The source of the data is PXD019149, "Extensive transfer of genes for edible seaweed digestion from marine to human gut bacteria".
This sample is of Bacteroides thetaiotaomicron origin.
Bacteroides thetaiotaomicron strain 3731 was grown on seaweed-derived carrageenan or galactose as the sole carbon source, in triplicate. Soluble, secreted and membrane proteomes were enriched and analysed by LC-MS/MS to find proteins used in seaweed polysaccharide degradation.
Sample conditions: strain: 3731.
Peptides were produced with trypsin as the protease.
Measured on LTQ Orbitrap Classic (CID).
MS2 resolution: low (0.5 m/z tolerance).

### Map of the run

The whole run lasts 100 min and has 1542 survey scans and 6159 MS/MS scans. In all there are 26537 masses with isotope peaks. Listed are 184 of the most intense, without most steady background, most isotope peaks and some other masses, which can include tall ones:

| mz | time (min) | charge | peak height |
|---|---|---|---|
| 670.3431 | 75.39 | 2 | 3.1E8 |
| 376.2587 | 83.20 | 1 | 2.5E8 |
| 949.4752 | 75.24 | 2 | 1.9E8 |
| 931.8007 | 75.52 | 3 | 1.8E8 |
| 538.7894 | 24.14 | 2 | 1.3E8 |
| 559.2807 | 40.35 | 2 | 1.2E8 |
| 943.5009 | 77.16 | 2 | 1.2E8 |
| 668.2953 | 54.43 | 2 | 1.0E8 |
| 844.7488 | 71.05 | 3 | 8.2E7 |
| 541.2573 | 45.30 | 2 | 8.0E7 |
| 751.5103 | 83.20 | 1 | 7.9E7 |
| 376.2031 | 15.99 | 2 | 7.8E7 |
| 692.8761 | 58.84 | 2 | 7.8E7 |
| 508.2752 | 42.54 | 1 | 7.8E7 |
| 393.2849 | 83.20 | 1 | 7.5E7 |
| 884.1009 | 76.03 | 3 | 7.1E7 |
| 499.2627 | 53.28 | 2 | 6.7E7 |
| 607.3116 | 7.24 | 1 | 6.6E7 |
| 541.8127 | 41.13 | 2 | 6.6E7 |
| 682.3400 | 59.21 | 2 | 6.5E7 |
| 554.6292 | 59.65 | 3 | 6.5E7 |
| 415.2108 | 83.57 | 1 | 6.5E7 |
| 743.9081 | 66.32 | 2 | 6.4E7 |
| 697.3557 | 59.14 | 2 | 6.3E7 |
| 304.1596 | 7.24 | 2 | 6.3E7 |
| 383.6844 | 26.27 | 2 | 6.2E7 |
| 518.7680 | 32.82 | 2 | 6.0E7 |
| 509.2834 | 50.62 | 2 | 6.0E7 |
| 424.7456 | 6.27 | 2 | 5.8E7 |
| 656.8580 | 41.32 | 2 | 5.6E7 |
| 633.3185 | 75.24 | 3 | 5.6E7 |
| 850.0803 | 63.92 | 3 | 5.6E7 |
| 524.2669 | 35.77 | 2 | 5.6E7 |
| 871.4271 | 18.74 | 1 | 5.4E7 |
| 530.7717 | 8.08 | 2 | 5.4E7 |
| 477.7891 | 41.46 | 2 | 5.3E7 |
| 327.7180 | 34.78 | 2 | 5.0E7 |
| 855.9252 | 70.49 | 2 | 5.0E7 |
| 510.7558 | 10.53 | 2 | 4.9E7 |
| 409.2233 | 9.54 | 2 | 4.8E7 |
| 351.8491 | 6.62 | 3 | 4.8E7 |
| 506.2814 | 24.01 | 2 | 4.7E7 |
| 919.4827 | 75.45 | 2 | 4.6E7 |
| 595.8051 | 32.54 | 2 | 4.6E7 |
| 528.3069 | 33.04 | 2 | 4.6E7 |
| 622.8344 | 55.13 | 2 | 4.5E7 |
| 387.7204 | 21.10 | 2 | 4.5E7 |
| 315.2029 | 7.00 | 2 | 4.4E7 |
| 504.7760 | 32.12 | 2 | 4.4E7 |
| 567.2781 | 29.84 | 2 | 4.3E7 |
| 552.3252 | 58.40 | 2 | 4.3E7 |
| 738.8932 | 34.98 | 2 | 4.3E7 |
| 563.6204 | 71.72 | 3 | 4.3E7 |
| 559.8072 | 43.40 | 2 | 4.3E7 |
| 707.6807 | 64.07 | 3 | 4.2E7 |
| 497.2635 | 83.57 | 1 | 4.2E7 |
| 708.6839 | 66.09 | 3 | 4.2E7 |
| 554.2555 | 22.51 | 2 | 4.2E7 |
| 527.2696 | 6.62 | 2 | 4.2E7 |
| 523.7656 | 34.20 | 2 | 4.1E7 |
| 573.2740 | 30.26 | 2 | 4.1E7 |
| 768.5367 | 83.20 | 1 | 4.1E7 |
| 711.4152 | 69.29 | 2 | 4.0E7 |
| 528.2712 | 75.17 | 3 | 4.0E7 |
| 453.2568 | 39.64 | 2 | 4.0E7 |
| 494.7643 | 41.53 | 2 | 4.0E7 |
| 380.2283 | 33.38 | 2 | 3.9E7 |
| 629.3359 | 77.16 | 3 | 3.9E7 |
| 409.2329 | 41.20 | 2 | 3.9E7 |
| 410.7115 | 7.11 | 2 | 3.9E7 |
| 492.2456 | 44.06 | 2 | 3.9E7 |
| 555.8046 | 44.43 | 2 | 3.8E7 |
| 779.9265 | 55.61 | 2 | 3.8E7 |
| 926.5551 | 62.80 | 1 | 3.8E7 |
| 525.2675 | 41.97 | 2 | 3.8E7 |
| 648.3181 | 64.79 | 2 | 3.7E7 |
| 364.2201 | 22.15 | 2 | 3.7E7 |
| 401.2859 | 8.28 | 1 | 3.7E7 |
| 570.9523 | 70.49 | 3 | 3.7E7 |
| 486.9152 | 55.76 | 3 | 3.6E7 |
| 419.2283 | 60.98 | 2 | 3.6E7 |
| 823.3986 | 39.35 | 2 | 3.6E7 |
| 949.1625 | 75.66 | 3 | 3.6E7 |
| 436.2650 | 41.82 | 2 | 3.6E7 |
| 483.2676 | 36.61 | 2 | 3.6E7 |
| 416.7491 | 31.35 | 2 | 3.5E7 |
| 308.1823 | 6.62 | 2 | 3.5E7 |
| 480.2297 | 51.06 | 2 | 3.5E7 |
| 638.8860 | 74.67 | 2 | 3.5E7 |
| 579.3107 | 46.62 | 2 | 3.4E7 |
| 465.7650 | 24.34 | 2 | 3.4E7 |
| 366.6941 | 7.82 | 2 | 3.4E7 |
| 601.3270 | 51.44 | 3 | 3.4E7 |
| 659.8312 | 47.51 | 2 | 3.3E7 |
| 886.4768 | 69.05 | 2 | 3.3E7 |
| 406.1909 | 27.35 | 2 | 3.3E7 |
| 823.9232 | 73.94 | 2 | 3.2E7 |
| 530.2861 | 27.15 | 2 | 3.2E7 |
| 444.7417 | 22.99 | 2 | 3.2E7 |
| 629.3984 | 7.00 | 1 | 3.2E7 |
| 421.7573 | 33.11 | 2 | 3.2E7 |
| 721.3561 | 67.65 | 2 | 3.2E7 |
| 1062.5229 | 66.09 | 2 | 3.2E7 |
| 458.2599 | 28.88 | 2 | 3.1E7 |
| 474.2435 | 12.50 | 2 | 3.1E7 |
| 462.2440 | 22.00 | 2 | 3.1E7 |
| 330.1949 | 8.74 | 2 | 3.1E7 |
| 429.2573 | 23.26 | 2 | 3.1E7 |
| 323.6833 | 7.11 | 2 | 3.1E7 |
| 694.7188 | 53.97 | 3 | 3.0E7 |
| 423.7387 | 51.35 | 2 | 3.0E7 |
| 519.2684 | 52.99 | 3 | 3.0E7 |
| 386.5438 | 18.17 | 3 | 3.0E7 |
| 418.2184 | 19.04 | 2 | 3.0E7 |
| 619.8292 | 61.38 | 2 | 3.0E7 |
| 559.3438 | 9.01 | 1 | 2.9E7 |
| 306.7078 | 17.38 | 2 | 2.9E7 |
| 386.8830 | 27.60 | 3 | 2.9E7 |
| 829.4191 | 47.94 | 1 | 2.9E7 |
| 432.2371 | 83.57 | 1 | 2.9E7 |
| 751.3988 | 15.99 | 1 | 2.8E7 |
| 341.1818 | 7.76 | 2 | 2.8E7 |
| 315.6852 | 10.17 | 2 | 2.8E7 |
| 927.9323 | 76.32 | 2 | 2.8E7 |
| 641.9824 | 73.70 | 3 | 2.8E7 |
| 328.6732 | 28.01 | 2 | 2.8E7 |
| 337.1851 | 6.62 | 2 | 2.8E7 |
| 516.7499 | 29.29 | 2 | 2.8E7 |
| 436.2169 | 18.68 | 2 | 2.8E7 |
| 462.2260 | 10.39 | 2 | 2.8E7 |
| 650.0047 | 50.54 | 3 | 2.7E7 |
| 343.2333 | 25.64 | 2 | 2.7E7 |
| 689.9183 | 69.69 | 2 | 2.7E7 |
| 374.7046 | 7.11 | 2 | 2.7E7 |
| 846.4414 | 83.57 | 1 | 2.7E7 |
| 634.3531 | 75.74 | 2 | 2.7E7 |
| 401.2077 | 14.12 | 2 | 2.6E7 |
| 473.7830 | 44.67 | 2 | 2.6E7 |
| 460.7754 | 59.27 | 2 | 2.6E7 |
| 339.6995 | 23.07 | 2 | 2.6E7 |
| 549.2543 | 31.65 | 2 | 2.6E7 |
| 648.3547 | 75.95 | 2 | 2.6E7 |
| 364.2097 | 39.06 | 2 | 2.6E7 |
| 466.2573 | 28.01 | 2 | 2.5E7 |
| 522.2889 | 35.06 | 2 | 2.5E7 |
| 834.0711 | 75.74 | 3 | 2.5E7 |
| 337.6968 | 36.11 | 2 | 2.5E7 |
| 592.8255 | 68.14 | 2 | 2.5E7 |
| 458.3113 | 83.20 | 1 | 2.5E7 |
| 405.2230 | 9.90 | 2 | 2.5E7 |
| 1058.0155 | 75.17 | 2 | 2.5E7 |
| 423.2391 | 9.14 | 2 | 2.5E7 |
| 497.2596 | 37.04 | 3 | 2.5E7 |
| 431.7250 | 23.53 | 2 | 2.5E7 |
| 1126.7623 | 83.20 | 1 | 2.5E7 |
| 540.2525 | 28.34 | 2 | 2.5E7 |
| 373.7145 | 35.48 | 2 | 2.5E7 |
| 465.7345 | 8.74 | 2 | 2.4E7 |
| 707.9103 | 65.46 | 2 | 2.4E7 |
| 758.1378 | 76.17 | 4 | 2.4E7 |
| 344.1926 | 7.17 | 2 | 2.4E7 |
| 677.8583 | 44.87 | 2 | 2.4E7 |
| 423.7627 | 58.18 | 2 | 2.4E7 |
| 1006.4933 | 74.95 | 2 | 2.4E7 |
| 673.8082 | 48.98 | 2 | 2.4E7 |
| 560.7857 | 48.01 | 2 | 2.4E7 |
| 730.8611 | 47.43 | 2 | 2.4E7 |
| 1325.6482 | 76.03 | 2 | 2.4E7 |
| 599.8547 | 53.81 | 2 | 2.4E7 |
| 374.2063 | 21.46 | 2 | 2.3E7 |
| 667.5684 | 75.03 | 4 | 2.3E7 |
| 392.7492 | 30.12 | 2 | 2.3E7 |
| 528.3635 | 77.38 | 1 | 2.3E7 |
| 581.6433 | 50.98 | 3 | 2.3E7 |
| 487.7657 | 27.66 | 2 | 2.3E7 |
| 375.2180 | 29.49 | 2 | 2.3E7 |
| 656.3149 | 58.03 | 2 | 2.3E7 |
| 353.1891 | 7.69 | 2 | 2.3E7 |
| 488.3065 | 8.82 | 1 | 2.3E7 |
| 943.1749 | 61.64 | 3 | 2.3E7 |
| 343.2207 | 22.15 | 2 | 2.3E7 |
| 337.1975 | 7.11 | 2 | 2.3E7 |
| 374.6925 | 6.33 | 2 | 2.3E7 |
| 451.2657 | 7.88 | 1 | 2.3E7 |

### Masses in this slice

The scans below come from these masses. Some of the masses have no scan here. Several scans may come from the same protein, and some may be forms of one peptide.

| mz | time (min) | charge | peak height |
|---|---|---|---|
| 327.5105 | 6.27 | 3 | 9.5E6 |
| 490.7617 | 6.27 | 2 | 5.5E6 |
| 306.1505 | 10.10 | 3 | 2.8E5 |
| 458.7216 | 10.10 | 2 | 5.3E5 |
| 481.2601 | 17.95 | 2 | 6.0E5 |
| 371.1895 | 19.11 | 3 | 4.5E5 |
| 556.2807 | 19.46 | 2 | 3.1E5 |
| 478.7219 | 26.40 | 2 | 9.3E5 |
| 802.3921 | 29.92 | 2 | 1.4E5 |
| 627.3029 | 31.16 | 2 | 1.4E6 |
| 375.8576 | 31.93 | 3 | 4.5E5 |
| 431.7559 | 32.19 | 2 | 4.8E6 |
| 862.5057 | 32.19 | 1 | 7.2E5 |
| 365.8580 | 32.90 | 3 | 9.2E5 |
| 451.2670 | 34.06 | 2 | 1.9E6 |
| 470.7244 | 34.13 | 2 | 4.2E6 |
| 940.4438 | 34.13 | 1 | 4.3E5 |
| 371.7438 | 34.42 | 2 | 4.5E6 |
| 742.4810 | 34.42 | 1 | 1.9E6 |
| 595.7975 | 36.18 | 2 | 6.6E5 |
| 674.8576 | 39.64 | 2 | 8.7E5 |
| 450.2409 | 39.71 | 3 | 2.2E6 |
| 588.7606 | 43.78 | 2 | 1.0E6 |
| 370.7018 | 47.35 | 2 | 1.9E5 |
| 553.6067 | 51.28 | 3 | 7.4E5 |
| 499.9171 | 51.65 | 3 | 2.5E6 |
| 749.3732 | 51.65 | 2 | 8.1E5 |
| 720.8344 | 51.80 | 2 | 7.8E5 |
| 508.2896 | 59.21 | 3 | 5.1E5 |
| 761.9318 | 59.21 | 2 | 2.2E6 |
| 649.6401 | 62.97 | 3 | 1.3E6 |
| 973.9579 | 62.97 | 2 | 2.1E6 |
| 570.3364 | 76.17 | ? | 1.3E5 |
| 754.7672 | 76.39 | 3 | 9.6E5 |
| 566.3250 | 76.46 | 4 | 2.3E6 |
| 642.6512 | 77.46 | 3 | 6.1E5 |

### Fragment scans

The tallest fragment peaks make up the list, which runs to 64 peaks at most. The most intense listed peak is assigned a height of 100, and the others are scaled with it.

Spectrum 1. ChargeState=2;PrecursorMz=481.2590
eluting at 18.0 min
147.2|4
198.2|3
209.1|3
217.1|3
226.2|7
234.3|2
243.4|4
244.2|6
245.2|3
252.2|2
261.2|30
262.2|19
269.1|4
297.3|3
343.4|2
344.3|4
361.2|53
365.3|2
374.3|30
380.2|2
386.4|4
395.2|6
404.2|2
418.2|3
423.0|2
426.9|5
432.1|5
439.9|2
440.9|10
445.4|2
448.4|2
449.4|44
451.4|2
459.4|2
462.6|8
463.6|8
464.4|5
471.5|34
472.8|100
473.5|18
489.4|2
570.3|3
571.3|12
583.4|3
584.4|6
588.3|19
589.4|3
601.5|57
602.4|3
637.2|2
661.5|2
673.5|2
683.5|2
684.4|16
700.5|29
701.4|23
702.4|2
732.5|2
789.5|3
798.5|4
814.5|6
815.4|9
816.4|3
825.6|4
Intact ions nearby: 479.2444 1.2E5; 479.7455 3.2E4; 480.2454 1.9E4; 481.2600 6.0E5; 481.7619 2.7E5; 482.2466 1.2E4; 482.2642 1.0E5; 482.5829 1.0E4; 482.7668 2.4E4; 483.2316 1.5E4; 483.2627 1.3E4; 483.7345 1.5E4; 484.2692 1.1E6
Peptide candidates:
1. M(+15.99)NVQVINK | 99%
From: Deoxyuridine 5'-triphosphate nucleotidohydrolase (dut, Q8A245)
Ions assigned: {"147.2": "y1", "261.2": "y2", "344.3": "b3-NH3", "361.2": "b3", "374.3": "y3", "473.5": "y4", "489.4": "b4", "570.3": "b5-H2O", "571.3": "b5-NH3", "583.4": "y5-H2O", "584.4": "y5-NH3", "588.3": "b5", "589.4": "b5 isotope", "601.5": "y5", "602.4": "y5 isotope", "684.4": "b6-NH3", "700.5": "y6", "798.5": "b7-NH3", "814.5": "y7", "815.4": "b7", "816.4": "b7 isotope"}

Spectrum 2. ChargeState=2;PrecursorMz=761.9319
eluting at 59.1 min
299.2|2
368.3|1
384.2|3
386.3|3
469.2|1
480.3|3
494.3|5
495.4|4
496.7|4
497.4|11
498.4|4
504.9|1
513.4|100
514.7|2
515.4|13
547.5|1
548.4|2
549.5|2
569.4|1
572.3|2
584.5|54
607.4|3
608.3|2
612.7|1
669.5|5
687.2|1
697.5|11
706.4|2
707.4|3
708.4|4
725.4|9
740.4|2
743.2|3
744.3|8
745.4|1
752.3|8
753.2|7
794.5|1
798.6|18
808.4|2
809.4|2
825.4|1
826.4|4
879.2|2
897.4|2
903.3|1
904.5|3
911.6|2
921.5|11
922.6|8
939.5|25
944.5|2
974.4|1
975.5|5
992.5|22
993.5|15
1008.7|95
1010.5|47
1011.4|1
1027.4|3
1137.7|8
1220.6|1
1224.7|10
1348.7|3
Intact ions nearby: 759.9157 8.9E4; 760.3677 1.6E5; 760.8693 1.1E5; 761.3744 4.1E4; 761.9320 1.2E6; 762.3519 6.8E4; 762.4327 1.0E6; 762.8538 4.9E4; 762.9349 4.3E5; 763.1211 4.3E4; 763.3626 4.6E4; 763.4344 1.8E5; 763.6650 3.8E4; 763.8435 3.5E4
Peptide candidates:
1. ANLSEPITLAPLQR | 99%
From: Deoxyuridine 5'-triphosphate nucleotidohydrolase (dut, Q8A245)
Ions assigned: {"386.3": "b4", "497.4": "b5-H2O", "513.4": "y4", "515.4": "b5", "584.5": "y5", "669.5": "y12++", "697.5": "y6", "707.4": "b7-H2O", "708.4": "b7-NH3", "725.4": "b7", "798.6": "y7", "808.4": "b8-H2O", "809.4": "b8-NH3", "826.4": "b8", "921.5": "b9-H2O", "939.5": "b9", "992.5": "b10-H2O", "993.5": "b10-H2O isotope", "1008.7": "y9", "1010.5": "b10", "1011.4": "b10 isotope", "1137.7": "y10", "1224.7": "y11", "1348.7": "b13"}

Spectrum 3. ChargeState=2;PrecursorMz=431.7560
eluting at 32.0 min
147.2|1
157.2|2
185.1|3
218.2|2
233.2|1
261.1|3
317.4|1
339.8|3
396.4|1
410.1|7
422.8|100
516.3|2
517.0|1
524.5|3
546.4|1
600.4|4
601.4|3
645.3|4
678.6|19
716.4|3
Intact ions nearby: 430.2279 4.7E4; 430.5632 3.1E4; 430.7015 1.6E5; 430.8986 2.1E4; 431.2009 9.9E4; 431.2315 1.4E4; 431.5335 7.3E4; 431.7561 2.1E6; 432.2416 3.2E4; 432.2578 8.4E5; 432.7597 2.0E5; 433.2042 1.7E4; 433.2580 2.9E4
Peptide candidates:
1. ALTM(+15.99)LVAK | 85%
From: Small ribosomal subunit protein uS15 (rpsO, Q8A418)
Ions assigned: {"147.2": "y1", "157.2": "a2", "185.1": "b2", "218.2": "y2", "339.8": "y6++", "422.8": "precursor-H2O++", "546.4": "b5", "645.3": "b6", "678.6": "y6", "716.4": "b7"}

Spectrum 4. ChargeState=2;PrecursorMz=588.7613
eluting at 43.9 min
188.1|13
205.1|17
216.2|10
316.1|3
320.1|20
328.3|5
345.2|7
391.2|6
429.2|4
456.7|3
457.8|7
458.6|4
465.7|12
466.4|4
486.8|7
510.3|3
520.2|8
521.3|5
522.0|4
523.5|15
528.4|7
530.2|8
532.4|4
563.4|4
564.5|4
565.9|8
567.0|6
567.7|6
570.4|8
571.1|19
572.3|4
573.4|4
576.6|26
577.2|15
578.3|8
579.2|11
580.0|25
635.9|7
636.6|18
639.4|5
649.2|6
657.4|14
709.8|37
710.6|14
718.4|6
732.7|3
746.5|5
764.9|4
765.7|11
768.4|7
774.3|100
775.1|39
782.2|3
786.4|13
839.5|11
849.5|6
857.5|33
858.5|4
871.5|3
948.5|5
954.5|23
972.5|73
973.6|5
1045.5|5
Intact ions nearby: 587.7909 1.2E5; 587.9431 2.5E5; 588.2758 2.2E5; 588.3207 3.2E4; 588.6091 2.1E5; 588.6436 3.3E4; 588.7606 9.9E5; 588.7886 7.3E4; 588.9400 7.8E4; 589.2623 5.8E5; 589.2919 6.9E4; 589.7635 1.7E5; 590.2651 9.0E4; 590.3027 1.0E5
Peptide candidates:
1. EREIEEADW | 90%
From: MerR HTH family regulatory protein (BatF92_31620, A0A139KJJ5)
Ions assigned: {"188.1": "y1-NH3", "205.1": "y1", "320.1": "y2", "391.2": "y3", "510.3": "b4-H2O", "520.2": "y4", "528.4": "b4", "580.0": "precursor-H2O++", "639.4": "b5-H2O", "649.2": "y5", "657.4": "b5", "768.4": "b6-H2O", "786.4": "b6", "839.5": "b7-H2O", "857.5": "b7", "858.5": "b7 isotope", "954.5": "b8-H2O", "972.5": "b8", "973.6": "b8 isotope"}

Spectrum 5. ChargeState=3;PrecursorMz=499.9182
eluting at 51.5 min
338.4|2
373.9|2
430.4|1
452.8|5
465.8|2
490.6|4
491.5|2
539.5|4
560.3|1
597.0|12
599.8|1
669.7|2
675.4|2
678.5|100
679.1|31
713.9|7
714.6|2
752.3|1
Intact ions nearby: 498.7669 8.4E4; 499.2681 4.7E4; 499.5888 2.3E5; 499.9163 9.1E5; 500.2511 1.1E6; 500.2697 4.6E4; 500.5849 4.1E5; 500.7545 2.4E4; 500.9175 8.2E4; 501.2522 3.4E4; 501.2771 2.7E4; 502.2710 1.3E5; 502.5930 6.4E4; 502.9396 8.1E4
Peptide candidates:
1. AAYDFALAN(+0.98)GMKPK | 98%
From: N-acetyltransferase (DW011_08855, A0A415M281)
Ions assigned: {"338.4": "y6++", "452.8": "y12+++", "465.8": "y9++", "539.5": "y10++", "597.0": "y11++", "678.5": "y12++", "713.9": "y13++", "752.3": "b7"}

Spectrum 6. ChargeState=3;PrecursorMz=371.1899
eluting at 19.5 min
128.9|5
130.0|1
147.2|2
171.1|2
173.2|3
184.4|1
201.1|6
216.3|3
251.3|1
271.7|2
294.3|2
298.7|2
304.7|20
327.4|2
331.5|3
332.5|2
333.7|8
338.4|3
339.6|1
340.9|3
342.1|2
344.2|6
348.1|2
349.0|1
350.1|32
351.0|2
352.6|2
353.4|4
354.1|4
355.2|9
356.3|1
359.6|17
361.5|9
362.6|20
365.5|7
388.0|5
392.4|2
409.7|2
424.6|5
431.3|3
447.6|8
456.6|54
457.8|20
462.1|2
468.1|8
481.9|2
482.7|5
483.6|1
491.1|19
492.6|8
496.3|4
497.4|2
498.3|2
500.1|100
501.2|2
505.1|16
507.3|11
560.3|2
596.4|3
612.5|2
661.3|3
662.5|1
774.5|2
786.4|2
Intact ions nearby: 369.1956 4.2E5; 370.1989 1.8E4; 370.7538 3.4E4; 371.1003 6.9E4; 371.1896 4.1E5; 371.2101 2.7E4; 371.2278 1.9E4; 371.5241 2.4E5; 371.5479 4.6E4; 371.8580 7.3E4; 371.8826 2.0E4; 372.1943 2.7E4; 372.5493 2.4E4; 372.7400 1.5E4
Peptide candidates:
1. ISHLTEHM(+15.99)K | 99%
From: Small ribosomal subunit protein uS15 (rpsO, Q8A418)
Ions assigned: {"147.2": "y1", "201.1": "b2", "294.3": "y2", "304.7": "y7+++", "431.3": "y3", "456.6": "y7++", "491.1": "y8-H2O++ or y8-NH3++", "500.1": "y8++", "661.3": "y5"}

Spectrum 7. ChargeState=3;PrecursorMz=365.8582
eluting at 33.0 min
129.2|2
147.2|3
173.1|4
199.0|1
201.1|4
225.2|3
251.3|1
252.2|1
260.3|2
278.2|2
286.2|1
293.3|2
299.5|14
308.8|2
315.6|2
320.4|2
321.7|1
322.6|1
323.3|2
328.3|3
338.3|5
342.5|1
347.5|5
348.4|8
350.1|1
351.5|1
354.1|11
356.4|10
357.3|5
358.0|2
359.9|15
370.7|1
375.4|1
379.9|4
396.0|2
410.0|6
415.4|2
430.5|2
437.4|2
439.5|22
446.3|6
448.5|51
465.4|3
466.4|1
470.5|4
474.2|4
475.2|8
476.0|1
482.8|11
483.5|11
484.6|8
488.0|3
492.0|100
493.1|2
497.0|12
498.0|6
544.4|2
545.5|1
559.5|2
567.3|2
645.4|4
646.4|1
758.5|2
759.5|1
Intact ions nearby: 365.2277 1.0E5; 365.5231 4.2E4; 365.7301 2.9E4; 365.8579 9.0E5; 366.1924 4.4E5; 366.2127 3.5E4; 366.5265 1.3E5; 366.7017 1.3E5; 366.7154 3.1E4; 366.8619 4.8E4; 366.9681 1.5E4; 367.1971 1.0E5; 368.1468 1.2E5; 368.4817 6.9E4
Compared with scan 6, this peptide measures about 16.00 Da lighter. The peaks in common include scan 6's b2 and y1. Moved by the same mass, divided by the ion's charge: that scan's y2 to 278.2, y3 to 415.4, y5 to 645.4, y7++ to 448.5, y7+++ to 299.5.
Peptide candidates:
1. ISHLTEHMK | 99%
From: Small ribosomal subunit protein uS15 (rpsO, Q8A418)
Ions assigned: {"129.2": "y1-H2O", "147.2": "y1", "201.1": "b2", "278.2": "y2", "299.5": "y7+++", "338.3": "b3", "359.9": "precursor-H2O+++", "379.9": "y6++", "410.0": "b7++", "415.4": "y3", "439.5": "y7-H2O++", "448.5": "y7++", "482.8": "y8-H2O++", "492.0": "y8++", "544.4": "y4", "645.4": "y5", "646.4": "y5 isotope", "758.5": "y6", "759.5": "y6 isotope"}

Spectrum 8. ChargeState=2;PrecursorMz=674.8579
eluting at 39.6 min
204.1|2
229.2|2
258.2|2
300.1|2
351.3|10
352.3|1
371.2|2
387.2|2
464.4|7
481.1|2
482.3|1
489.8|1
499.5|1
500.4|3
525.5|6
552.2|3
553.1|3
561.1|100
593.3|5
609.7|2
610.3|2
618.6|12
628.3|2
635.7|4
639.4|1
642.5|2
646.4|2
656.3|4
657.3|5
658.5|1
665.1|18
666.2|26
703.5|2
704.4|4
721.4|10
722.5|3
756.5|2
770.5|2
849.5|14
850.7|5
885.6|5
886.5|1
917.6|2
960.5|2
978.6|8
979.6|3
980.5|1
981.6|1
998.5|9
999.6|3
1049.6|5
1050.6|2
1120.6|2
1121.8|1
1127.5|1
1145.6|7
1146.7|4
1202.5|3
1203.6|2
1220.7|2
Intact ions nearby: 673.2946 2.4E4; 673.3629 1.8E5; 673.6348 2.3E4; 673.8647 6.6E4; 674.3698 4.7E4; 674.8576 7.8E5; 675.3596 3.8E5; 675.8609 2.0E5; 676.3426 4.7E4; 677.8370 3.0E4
Peptide candidates:
1. LDAAEKQEIFGK | 99%
From: Small ribosomal subunit protein uS15 (rpsO, Q8A418)
Ions assigned: {"204.1": "y2", "300.1": "b3", "351.3": "y3", "352.3": "y3 isotope", "464.4": "y4", "500.4": "b5", "525.5": "y9++", "561.1": "y10++", "593.3": "y5", "618.6": "y11++", "628.3": "b6", "666.2": "precursor-H2O++", "703.5": "y6-H2O", "704.4": "y6-NH3", "721.4": "y6", "722.5": "y6 isotope", "756.5": "b7", "849.5": "y7", "850.7": "y7 isotope", "885.6": "b8", "886.5": "b8 isotope", "978.6": "y8", "979.6": "y8 isotope", "998.5": "b9", "999.6": "b9 isotope", "1049.6": "y9", "1050.6": "y9 isotope", "1120.6": "y10", "1121.8": "y10 isotope", "1145.6": "b10", "1146.7": "b10 isotope", "1202.5": "b11", "1203.6": "b11 isotope"}

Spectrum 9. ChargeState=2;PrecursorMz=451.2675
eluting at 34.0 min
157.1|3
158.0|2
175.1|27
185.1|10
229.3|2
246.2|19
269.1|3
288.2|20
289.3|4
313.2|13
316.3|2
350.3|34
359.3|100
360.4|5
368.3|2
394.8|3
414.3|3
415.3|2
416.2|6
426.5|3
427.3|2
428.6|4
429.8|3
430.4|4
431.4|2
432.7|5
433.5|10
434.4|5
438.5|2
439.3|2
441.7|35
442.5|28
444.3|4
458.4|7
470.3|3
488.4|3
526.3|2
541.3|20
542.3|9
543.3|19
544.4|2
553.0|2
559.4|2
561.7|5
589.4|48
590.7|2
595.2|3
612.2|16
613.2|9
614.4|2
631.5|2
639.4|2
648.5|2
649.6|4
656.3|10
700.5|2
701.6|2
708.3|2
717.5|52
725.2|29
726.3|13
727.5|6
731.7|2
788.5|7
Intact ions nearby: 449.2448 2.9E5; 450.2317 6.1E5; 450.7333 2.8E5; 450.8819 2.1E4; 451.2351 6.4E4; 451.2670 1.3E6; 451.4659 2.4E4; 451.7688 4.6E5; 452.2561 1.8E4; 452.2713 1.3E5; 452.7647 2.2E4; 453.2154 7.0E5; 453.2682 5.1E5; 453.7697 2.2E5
Peptide candidates:
1. IAQMVIAR | 99%
From: Deoxyuridine 5'-triphosphate nucleotidohydrolase (dut, Q8A245)
Ions assigned: {"175.1": "y1", "185.1": "b2", "229.3": "y2-NH3", "246.2": "y2", "313.2": "b3", "359.3": "y3", "360.4": "y3 isotope", "394.8": "y7++", "444.3": "b4", "458.4": "y4", "526.3": "b5-NH3", "543.3": "b5", "544.4": "b5 isotope", "589.4": "y5", "639.4": "b6-NH3", "656.3": "b6", "700.5": "y6-NH3", "717.5": "y6", "727.5": "b7", "788.5": "y7"}

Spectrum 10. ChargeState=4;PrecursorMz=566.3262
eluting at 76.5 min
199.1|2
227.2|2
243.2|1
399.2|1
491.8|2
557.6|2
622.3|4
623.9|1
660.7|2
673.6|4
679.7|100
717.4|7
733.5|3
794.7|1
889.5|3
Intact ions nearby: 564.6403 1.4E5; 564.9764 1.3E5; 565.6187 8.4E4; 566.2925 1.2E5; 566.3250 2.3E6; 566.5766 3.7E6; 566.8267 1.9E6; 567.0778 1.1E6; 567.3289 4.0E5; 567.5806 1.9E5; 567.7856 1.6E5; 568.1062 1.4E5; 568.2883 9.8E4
Peptide candidates:
1. LLGDYLDIIHTIVPKPIEGR | 90%
From: N-acetyltransferase (DW011_08855, A0A415M281)
Ions assigned: {"199.1": "a2", "227.2": "b2", "399.2": "b4", "622.3": "y16+++", "679.7": "y18+++", "717.4": "y19+++"}

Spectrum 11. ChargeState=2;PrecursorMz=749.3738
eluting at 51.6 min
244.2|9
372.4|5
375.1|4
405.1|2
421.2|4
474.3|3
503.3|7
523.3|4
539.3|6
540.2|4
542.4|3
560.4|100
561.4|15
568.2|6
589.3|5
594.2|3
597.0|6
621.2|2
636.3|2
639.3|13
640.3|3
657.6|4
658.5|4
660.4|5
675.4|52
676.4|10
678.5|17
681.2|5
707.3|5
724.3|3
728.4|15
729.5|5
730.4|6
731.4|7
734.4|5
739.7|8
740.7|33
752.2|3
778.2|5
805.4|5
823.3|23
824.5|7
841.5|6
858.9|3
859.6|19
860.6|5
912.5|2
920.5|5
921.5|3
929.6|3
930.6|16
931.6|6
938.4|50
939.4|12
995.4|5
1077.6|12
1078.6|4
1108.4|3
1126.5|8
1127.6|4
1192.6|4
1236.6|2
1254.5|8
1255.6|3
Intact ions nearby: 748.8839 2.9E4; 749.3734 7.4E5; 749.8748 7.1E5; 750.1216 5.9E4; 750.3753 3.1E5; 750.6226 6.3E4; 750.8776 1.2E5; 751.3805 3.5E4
Peptide candidates:
1. AAYDFALAN(+0.98)GMKPK | 99%
From: N-acetyltransferase (DW011_08855, A0A415M281)
Ions assigned: {"244.2": "y2", "372.4": "y3", "421.2": "b4", "503.3": "y4", "539.3": "y10++", "542.4": "y5-H2O", "560.4": "y5", "561.4": "y5 isotope", "568.2": "b5", "621.2": "b6-H2O", "639.3": "b6", "640.3": "b6 isotope", "675.4": "y6", "676.4": "y6 isotope", "678.5": "y12++", "728.4": "y7-H2O", "734.4": "b7-H2O", "740.7": "precursor-H2O++", "805.4": "b8-H2O", "823.3": "b8", "824.5": "b8 isotope", "841.5": "y8-H2O", "859.6": "y8", "860.6": "y8 isotope", "912.5": "y9-H2O", "920.5": "b9-H2O", "930.6": "y9", "931.6": "y9 isotope", "938.4": "b9", "939.4": "b9 isotope", "995.4": "b10", "1077.6": "y10", "1078.6": "y10 isotope", "1108.4": "b11-H2O", "1126.5": "b11", "1127.6": "b11 isotope", "1192.6": "y11", "1236.6": "b12-H2O", "1254.5": "b12", "1255.6": "b12 isotope"}

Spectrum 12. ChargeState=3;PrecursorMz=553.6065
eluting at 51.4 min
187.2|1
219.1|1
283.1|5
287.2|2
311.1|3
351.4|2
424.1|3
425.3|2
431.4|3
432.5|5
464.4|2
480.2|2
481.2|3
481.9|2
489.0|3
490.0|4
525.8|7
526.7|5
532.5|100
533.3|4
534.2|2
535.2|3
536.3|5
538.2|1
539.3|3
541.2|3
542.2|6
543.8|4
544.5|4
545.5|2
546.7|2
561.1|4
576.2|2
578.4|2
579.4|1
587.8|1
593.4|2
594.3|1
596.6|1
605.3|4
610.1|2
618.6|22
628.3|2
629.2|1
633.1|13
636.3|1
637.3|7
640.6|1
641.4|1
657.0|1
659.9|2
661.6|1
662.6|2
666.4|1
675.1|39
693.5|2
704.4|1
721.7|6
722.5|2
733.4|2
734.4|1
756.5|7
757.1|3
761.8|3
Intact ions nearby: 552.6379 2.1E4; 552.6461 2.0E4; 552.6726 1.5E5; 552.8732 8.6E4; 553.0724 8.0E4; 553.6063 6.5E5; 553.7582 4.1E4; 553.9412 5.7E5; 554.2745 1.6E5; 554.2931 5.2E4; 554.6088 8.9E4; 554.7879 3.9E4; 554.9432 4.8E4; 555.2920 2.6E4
Compared with scan 8, this peptide measures about 310.10 Da heavier. The peaks in common include that scan's y4, y5 and y11++.
Peptide candidates:
1. M(+15.99)YLDAAEKQEIFGK | 99%
From: Small ribosomal subunit protein uS15 (rpsO, Q8A418)
Ions assigned: {"283.1": "a2", "311.1": "b2", "424.1": "b3", "464.4": "y4", "539.3": "b4", "593.4": "y5", "618.6": "y11++", "675.1": "y12++", "756.5": "y13++"}

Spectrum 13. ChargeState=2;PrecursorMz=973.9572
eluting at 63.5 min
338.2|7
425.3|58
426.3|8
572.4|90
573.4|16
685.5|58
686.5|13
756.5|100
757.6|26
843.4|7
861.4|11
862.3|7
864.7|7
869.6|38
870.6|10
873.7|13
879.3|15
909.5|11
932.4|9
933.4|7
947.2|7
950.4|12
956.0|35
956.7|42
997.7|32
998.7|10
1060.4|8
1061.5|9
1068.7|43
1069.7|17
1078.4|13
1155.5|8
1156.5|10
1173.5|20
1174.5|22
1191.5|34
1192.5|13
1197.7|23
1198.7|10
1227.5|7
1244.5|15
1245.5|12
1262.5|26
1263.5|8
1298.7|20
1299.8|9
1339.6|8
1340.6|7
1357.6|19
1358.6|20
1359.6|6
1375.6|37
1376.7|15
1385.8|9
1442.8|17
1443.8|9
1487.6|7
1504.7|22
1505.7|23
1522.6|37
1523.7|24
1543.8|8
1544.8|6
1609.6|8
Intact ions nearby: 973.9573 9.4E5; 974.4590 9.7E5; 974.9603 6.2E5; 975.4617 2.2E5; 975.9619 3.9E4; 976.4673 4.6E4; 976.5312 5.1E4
Peptide candidates:
1. SNSDTGSTEAQIALFSYR | 99%
From: Small ribosomal subunit protein uS15 (rpsO, Q8A418)
Ions assigned: {"338.2": "y2", "425.3": "y3", "426.3": "y3 isotope", "572.4": "y4", "573.4": "y4 isotope", "685.5": "y5", "686.5": "y5 isotope", "756.5": "y6", "757.6": "y6 isotope", "861.4": "b9-H2O", "864.7": "y16-H2O++", "869.6": "y7", "870.6": "y7 isotope", "873.7": "y16++", "879.3": "b9", "932.4": "b10-H2O", "950.4": "b10", "997.7": "y8", "998.7": "y8 isotope", "1061.5": "b11-NH3", "1068.7": "y9", "1069.7": "y9 isotope", "1078.4": "b11", "1173.5": "b12-H2O", "1174.5": "b12-NH3", "1191.5": "b12", "1192.5": "b12 isotope", "1197.7": "y10", "1198.7": "y10 isotope", "1244.5": "b13-H2O", "1245.5": "b13-H2O isotope", "1262.5": "b13", "1263.5": "b13 isotope", "1298.7": "y11", "1299.8": "y11 isotope", "1358.6": "b14-NH3", "1359.6": "b14-NH3 isotope", "1375.6": "b14", "1376.7": "b14 isotope", "1385.8": "y12", "1442.8": "y13", "1443.8": "y13 isotope", "1505.7": "b15-NH3", "1543.8": "y14", "1544.8": "y14 isotope", "1609.6": "b16"}

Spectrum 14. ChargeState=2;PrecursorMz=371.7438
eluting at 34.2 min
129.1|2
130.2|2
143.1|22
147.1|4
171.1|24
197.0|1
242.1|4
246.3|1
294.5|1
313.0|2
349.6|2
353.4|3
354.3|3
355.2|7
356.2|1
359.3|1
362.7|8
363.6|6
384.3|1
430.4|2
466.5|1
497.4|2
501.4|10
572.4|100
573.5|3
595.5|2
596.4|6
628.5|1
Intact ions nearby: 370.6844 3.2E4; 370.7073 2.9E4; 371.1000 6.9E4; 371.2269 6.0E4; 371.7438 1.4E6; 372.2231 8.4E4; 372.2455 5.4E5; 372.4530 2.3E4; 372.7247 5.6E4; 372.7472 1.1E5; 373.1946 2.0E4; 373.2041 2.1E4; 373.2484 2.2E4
Peptide candidates:
1. GIAAALVK | 99%
From: N-acetyltransferase (DW011_08855, A0A415M281)
Ions assigned: {"143.1": "a2", "147.1": "y1", "171.1": "b2", "242.1": "b3", "359.3": "y3", "362.7": "precursor-H2O++", "384.3": "b5", "430.4": "y4", "497.4": "b6", "501.4": "y5", "572.4": "y6", "573.5": "y6 isotope", "596.4": "b7"}

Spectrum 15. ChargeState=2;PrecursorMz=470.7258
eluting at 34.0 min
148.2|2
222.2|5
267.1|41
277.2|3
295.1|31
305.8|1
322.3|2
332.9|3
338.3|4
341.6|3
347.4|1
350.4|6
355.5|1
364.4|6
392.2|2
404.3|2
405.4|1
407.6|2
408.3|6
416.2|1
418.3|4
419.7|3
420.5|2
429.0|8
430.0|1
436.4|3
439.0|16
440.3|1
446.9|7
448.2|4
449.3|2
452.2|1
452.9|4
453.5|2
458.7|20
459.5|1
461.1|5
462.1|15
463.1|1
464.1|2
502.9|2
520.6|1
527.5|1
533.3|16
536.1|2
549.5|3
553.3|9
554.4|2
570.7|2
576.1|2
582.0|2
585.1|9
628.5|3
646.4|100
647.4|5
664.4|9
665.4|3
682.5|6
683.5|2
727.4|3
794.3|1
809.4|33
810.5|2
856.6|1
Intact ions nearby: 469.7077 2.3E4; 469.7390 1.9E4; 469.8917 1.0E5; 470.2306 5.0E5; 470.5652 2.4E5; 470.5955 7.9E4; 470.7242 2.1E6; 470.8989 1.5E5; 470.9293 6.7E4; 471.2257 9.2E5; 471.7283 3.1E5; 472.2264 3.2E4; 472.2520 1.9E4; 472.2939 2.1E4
Peptide candidates:
1. MYLDAAEK | 99%
From: Small ribosomal subunit protein uS15 (rpsO, Q8A418)
Ions assigned: {"267.1": "a2", "277.2": "b2-H2O", "295.1": "b2", "408.3": "b3", "418.3": "y4", "462.1": "precursor-H2O++", "533.3": "y5", "628.5": "y6-H2O", "646.4": "y6", "665.4": "b6", "809.4": "y7", "810.5": "y7 isotope"}

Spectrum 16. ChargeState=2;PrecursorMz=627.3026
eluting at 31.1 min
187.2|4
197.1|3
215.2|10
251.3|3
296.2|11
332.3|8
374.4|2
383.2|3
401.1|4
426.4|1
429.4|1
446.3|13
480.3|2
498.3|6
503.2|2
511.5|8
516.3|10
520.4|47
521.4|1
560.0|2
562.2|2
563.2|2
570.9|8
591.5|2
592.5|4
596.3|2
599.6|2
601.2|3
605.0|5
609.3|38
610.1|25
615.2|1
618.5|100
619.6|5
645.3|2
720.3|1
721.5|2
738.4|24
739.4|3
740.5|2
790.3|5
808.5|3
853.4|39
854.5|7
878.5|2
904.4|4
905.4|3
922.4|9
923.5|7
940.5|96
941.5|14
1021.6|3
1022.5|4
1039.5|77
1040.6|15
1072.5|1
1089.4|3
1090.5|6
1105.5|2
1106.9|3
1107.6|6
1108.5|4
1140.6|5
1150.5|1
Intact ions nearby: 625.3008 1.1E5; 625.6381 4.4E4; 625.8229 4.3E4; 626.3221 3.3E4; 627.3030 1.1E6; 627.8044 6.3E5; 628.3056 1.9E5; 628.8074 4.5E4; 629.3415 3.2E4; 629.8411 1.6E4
Peptide candidates:
1. LTVSDEYNGQK | 99%
From: Large ribosomal subunit protein bL34 (rpmH, Q8A1F6)
Ions assigned: {"187.2": "a2", "197.1": "b2-H2O", "215.2": "b2", "296.2": "b3-H2O", "332.3": "y3", "383.2": "b4-H2O", "446.3": "y4", "498.3": "b5-H2O", "516.3": "b5", "520.4": "y9++", "570.9": "y10++", "609.3": "y5", "618.5": "precursor-H2O++", "738.4": "y6", "739.4": "y6 isotope", "808.5": "b7", "853.4": "y7", "854.5": "y7 isotope", "904.4": "b8-H2O", "922.4": "b8", "940.5": "y8", "941.5": "y8 isotope", "1021.6": "y9-H2O", "1022.5": "y9-NH3", "1039.5": "y9", "1040.6": "y9 isotope", "1090.5": "b10-NH3", "1107.6": "b10", "1108.5": "b10 isotope", "1140.6": "y10"}

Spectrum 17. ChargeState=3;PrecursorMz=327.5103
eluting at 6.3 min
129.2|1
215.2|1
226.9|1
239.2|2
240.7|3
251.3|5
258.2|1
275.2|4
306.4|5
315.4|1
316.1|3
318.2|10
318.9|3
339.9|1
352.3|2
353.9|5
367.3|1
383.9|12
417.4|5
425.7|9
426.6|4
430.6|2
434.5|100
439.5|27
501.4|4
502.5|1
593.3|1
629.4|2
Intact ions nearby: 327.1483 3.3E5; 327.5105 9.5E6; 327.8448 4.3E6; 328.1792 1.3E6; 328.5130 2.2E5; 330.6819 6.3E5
Peptide candidates:
1. ITHQPEQK | 99%
From: N-acetyltransferase (DW011_08855, A0A415M281)
Ions assigned: {"240.7": "b4++", "251.3": "y4++", "275.2": "y2", "306.4": "y5-H2O++", "353.9": "b6++", "383.9": "y6++", "425.7": "y7-NH3++ or y7-H2O++", "434.5": "y7++", "501.4": "y4", "502.5": "y4 isotope", "629.4": "y5"}

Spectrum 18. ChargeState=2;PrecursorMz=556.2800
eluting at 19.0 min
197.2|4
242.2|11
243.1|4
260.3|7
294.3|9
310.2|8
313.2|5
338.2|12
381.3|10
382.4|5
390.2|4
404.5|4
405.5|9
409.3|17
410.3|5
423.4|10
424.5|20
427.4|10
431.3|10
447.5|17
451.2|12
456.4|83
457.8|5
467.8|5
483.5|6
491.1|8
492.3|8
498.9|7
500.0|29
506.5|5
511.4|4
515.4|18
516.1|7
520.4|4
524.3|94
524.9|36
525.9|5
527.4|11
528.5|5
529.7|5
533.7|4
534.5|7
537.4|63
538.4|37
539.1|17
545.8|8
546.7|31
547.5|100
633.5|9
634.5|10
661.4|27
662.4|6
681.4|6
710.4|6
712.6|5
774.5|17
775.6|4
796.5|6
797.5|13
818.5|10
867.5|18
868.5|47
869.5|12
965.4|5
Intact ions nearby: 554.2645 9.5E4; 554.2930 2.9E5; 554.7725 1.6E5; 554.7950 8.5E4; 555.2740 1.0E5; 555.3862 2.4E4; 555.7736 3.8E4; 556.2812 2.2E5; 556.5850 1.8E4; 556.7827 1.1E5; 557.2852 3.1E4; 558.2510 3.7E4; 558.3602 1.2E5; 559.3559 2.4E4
Same neutral mass as scan 6, at another charge and at about the same time. Recurring here: that scan's y2, y3, y5, y7++ and y8++.
Peptide candidates:
1. ISHLTEHM(+15.99)K | 98%
From: Small ribosomal subunit protein uS15 (rpsO, Q8A418)
Ions assigned: {"294.3": "y2", "310.2": "a3", "338.2": "b3", "423.4": "a4", "431.3": "y3", "447.5": "y7-H2O++", "456.4": "y7++", "500.0": "y8++", "534.5": "b5-H2O", "547.5": "precursor-H2O++", "661.4": "y5", "662.4": "y5 isotope", "681.4": "b6", "774.5": "y6", "775.6": "y6 isotope", "818.5": "b7", "965.4": "b8"}

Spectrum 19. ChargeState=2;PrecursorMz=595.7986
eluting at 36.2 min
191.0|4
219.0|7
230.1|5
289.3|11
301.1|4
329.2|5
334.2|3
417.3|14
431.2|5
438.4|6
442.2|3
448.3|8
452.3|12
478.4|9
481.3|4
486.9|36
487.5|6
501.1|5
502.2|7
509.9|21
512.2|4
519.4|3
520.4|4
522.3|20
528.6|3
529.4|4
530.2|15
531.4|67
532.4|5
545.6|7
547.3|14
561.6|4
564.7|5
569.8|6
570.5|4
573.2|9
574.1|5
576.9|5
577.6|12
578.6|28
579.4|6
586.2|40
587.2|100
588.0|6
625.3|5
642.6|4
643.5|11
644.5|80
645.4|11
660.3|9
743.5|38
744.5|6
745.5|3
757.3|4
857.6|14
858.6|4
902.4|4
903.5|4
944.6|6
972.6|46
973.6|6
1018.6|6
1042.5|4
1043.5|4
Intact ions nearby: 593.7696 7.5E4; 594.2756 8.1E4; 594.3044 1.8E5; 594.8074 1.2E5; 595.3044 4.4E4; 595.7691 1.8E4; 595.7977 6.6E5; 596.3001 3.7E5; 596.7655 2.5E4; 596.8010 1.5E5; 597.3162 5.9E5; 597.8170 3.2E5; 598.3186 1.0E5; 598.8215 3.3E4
Peptide candidates:
1. MSDNLVNNKR | 80%
2. MSDNVLNNKR | 20%
From: Lipopolysaccharide biosynthesis protein (GAN75_26475, A0A7J5JFF4), if the peptide is right
Ions assigned for the leading candidate: {"191.0": "a2", "219.0": "b2", "334.2": "b3", "417.3": "y3", "431.2": "b4-NH3", "448.3": "b4", "486.9": "y8++", "530.2": "y9++", "531.4": "y4", "532.4": "y4 isotope", "587.2": "precursor-H2O++", "660.3": "b6", "743.5": "y6", "744.5": "y6 isotope", "757.3": "b7-NH3", "857.6": "y7", "858.6": "y7 isotope", "972.6": "y8", "973.6": "y8 isotope", "1042.5": "y9-NH3", "1043.5": "y9-NH3 isotope"}

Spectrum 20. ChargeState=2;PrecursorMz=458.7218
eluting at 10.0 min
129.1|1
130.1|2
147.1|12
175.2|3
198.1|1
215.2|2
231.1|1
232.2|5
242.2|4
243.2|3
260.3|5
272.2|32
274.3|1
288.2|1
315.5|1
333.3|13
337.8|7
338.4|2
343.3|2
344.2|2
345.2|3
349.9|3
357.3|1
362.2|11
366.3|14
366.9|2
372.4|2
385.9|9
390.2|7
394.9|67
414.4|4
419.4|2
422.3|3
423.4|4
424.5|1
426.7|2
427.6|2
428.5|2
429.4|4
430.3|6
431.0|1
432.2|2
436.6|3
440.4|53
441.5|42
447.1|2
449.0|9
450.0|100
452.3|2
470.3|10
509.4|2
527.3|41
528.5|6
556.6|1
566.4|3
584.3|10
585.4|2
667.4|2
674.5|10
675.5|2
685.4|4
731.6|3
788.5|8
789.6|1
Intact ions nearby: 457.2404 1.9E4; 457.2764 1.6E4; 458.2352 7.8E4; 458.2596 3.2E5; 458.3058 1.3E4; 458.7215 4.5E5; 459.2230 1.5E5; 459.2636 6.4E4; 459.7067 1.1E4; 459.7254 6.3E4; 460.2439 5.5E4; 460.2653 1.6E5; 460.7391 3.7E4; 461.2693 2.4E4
Peptide candidates:
1. GAGGFGHTGR | 99%
From: Deoxyuridine 5'-triphosphate nucleotidohydrolase (dut, Q8A245)
Ions assigned: {"175.2": "y1", "232.2": "y2", "333.3": "y3", "337.8": "y6++", "362.2": "a5", "366.3": "y7++", "385.9": "y8-H2O++", "390.2": "b5", "394.9": "y8++", "429.4": "b6-H2O", "450.0": "precursor-H2O++", "452.3": "y4-H2O", "470.3": "y4", "527.3": "y5", "528.5": "y5 isotope", "566.4": "b7-H2O", "584.3": "b7", "585.4": "b7 isotope", "667.4": "b8-H2O", "674.5": "y6", "675.5": "y6 isotope", "685.4": "b8", "788.5": "y8", "789.6": "y8 isotope"}

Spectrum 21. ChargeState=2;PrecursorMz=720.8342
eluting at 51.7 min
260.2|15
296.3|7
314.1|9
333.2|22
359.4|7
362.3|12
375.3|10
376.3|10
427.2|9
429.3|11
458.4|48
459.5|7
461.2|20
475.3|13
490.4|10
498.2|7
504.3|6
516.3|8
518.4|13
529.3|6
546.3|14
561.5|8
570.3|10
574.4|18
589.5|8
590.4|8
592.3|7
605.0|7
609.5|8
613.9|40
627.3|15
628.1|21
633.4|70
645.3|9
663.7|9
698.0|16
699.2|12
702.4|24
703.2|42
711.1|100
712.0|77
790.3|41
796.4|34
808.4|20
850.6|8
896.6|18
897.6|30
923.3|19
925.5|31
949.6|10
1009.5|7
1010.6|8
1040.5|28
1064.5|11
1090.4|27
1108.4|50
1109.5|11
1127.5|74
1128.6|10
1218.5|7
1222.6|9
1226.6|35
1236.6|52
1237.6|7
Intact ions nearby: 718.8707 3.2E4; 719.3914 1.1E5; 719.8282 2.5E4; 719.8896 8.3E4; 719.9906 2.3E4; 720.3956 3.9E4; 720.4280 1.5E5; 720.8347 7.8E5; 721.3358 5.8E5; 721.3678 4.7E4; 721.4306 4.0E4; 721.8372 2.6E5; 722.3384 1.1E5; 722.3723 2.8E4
Against scan 16, this peptide measures about 187.06 Da heavier. Shared peaks include that scan's b5 and b7. Moved by the same mass: scan 16's y4 to 633.4 (y5 here), y5 to 796.4 (y6 here), y6 to 925.5 (y7 here), y7 to 1040.5 (y8 here), y8 to 1127.5 (y9 here).
Peptide candidates:
1. LTVSDEYN(+0.98)GQKW | 99%
From: Large ribosomal subunit protein bL34 (rpmH, Q8A1F6)
Ions assigned: {"296.3": "b3-H2O", "333.2": "y2", "461.2": "y3", "498.2": "b5-H2O", "516.3": "b5", "518.4": "y4", "605.0": "y10-H2O++", "613.9": "y10++", "627.3": "b6-H2O", "633.4": "y5", "645.3": "b6", "790.3": "b7-H2O", "796.4": "y6", "808.4": "b7", "923.3": "b8", "925.5": "y7", "1040.5": "y8", "1090.4": "b10-H2O", "1108.4": "b10", "1127.5": "y9", "1128.6": "y9 isotope", "1218.5": "b11-H2O", "1226.6": "y10", "1236.6": "b11", "1237.6": "b11 isotope"}

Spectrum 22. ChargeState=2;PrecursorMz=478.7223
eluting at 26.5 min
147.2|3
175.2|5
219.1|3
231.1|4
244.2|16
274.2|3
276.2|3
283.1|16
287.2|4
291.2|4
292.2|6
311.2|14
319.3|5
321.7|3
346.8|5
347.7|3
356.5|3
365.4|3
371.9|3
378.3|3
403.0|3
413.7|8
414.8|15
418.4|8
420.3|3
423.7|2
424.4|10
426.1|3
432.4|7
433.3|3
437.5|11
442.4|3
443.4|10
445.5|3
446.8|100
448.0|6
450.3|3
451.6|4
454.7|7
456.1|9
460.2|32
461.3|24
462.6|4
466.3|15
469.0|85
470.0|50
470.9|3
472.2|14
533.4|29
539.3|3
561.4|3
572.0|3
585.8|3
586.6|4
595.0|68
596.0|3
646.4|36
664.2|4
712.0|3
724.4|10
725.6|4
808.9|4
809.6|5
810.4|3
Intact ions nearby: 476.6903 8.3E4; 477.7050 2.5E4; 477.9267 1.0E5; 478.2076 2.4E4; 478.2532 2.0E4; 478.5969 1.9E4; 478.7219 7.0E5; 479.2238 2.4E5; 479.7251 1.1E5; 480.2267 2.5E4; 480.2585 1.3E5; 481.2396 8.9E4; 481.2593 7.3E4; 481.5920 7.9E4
Compared with scan 15, this peptide measures about 15.99 Da heavier. Shared peaks include that scan's y4, y5, y6 and y7. Shifted by that mass: that scan's b2 to 311.2, b3 to 424.4.
Peptide candidates:
1. M(+15.99)YLDAAEK | 99%
From: Small ribosomal subunit protein uS15 (rpsO, Q8A418)
Ions assigned: {"147.2": "y1", "276.2": "y2", "283.1": "a2", "311.2": "b2", "418.4": "y4", "424.4": "b3", "533.4": "y5", "539.3": "b4", "646.4": "y6", "809.6": "y7"}

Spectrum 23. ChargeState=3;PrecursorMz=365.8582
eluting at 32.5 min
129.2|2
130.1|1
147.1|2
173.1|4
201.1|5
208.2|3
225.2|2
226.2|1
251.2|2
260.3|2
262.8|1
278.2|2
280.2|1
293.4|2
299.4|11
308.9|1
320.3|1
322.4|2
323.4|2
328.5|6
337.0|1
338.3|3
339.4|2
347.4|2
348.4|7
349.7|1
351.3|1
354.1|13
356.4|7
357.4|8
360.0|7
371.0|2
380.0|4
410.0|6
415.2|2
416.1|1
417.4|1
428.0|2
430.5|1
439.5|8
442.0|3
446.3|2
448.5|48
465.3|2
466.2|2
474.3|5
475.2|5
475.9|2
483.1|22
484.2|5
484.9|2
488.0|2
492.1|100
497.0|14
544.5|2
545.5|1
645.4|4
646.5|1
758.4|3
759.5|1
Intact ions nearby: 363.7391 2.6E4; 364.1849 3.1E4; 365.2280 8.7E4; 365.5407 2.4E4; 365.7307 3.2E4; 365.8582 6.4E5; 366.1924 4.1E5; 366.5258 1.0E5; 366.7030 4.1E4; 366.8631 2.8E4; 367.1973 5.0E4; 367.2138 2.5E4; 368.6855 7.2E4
The same precursor as scan 7. The peaks in common include that scan's b3, b7++, y5, y6, y6++, y7++, y7+++ and y8++.
Peptide candidates:
1. ISHLTEHMK | 99%
From: Small ribosomal subunit protein uS15 (rpsO, Q8A418)
Ions assigned: {"173.1": "a2", "201.1": "b2", "208.2": "y3++", "299.4": "y7+++", "338.3": "b3", "360.0": "precursor-H2O+++", "380.0": "y6++", "410.0": "b7++", "448.5": "y7++", "475.2": "b8++", "483.1": "y8-H2O++ or y8-NH3++", "492.1": "y8++", "645.4": "y5", "646.5": "y5 isotope", "758.4": "y6", "759.5": "y6 isotope"}

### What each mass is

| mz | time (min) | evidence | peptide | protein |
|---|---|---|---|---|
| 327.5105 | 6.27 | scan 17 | ITHQPEQK | N-acetyltransferase (A0A415M281) |
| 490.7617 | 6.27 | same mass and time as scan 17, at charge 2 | ITHQPEQK | N-acetyltransferase (A0A415M281) |
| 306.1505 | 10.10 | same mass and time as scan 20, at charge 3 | GAGGFGHTGR | dut |
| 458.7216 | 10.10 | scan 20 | GAGGFGHTGR | dut |
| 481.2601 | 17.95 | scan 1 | M(+15.99)NVQVINK | dut |
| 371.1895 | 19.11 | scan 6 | ISHLTEHM(+15.99)K | rpsO |
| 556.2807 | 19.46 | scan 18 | ISHLTEHM(+15.99)K | rpsO |
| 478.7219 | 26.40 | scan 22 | M(+15.99)YLDAAEK | rpsO |
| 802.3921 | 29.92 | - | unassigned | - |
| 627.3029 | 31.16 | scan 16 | LTVSDEYNGQK | rpmH |
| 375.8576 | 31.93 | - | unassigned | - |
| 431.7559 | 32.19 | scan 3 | ALTM(+15.99)LVAK | rpsO |
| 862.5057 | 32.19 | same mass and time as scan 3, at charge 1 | ALTM(+15.99)LVAK | rpsO |
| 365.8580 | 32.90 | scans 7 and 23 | ISHLTEHMK | rpsO |
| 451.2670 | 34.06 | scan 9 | IAQMVIAR | dut |
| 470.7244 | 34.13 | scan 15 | MYLDAAEK | rpsO |
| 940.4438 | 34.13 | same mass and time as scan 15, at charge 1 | MYLDAAEK | rpsO |
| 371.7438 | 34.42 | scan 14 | GIAAALVK | N-acetyltransferase (A0A415M281) |
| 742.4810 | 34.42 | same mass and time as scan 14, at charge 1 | GIAAALVK | N-acetyltransferase (A0A415M281) |
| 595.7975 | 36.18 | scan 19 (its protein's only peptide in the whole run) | MSDNLVNNKR (uncertain) | Lipopolysaccharide biosynthesis protein (A0A7J5JFF4), if the peptide is right (rests on one peptide) |
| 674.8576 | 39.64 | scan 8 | LDAAEKQEIFGK | rpsO |
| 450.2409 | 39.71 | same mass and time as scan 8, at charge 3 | LDAAEKQEIFGK | rpsO |
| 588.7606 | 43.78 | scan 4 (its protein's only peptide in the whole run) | EREIEEADW | MerR HTH family regulatory protein (A0A139KJJ5) (rests on one peptide) |
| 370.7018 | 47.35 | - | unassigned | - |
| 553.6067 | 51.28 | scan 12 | M(+15.99)YLDAAEKQEIFGK | rpsO |
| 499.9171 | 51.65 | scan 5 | AAYDFALAN(+0.98)GMKPK | N-acetyltransferase (A0A415M281) |
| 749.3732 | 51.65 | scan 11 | AAYDFALAN(+0.98)GMKPK | N-acetyltransferase (A0A415M281) |
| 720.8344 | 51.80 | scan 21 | LTVSDEYN(+0.98)GQKW | rpmH |
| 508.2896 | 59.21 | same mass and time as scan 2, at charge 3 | ANLSEPITLAPLQR | dut |
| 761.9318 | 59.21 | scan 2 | ANLSEPITLAPLQR | dut |
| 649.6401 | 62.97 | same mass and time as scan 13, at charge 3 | SNSDTGSTEAQIALFSYR | rpsO |
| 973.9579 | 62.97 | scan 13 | SNSDTGSTEAQIALFSYR | rpsO |
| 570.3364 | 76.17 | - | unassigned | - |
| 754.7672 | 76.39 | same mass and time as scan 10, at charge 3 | LLGDYLDIIHTIVPKPIEGR | N-acetyltransferase (A0A415M281) |
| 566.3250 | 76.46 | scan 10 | LLGDYLDIIHTIVPKPIEGR | N-acetyltransferase (A0A415M281) |
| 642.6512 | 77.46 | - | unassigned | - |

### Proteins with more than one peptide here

- Scans 1, 2, 9 and 20: 4 peptides of Deoxyuridine 5'-triphosphate nucleotidohydrolase (dut, Q8A245). These scans cover residues 1-8, 28-41, 109-116 and 134-143 of its 144 residues.
- Scans 3, 6, 7, 8, 12, 13, 15, 18, 22 and 23: 6 peptides of Small ribosomal subunit protein uS15 (rpsO, Q8A418). These scans cover residues 1-14, 18-44 and 55-62 of its 89 residues.
- Scans 5, 10, 11, 14 and 17: 4 peptides of N-acetyltransferase (DW011_08855, A0A415M281). These scans cover residues 21-28 and 45-86 of its 106 residues.
- Scans 16 and 21: 2 peptides of Large ribosomal subunit protein bL34 (rpmH, Q8A1F6). These scans cover residues 42-53 of its 53 residues.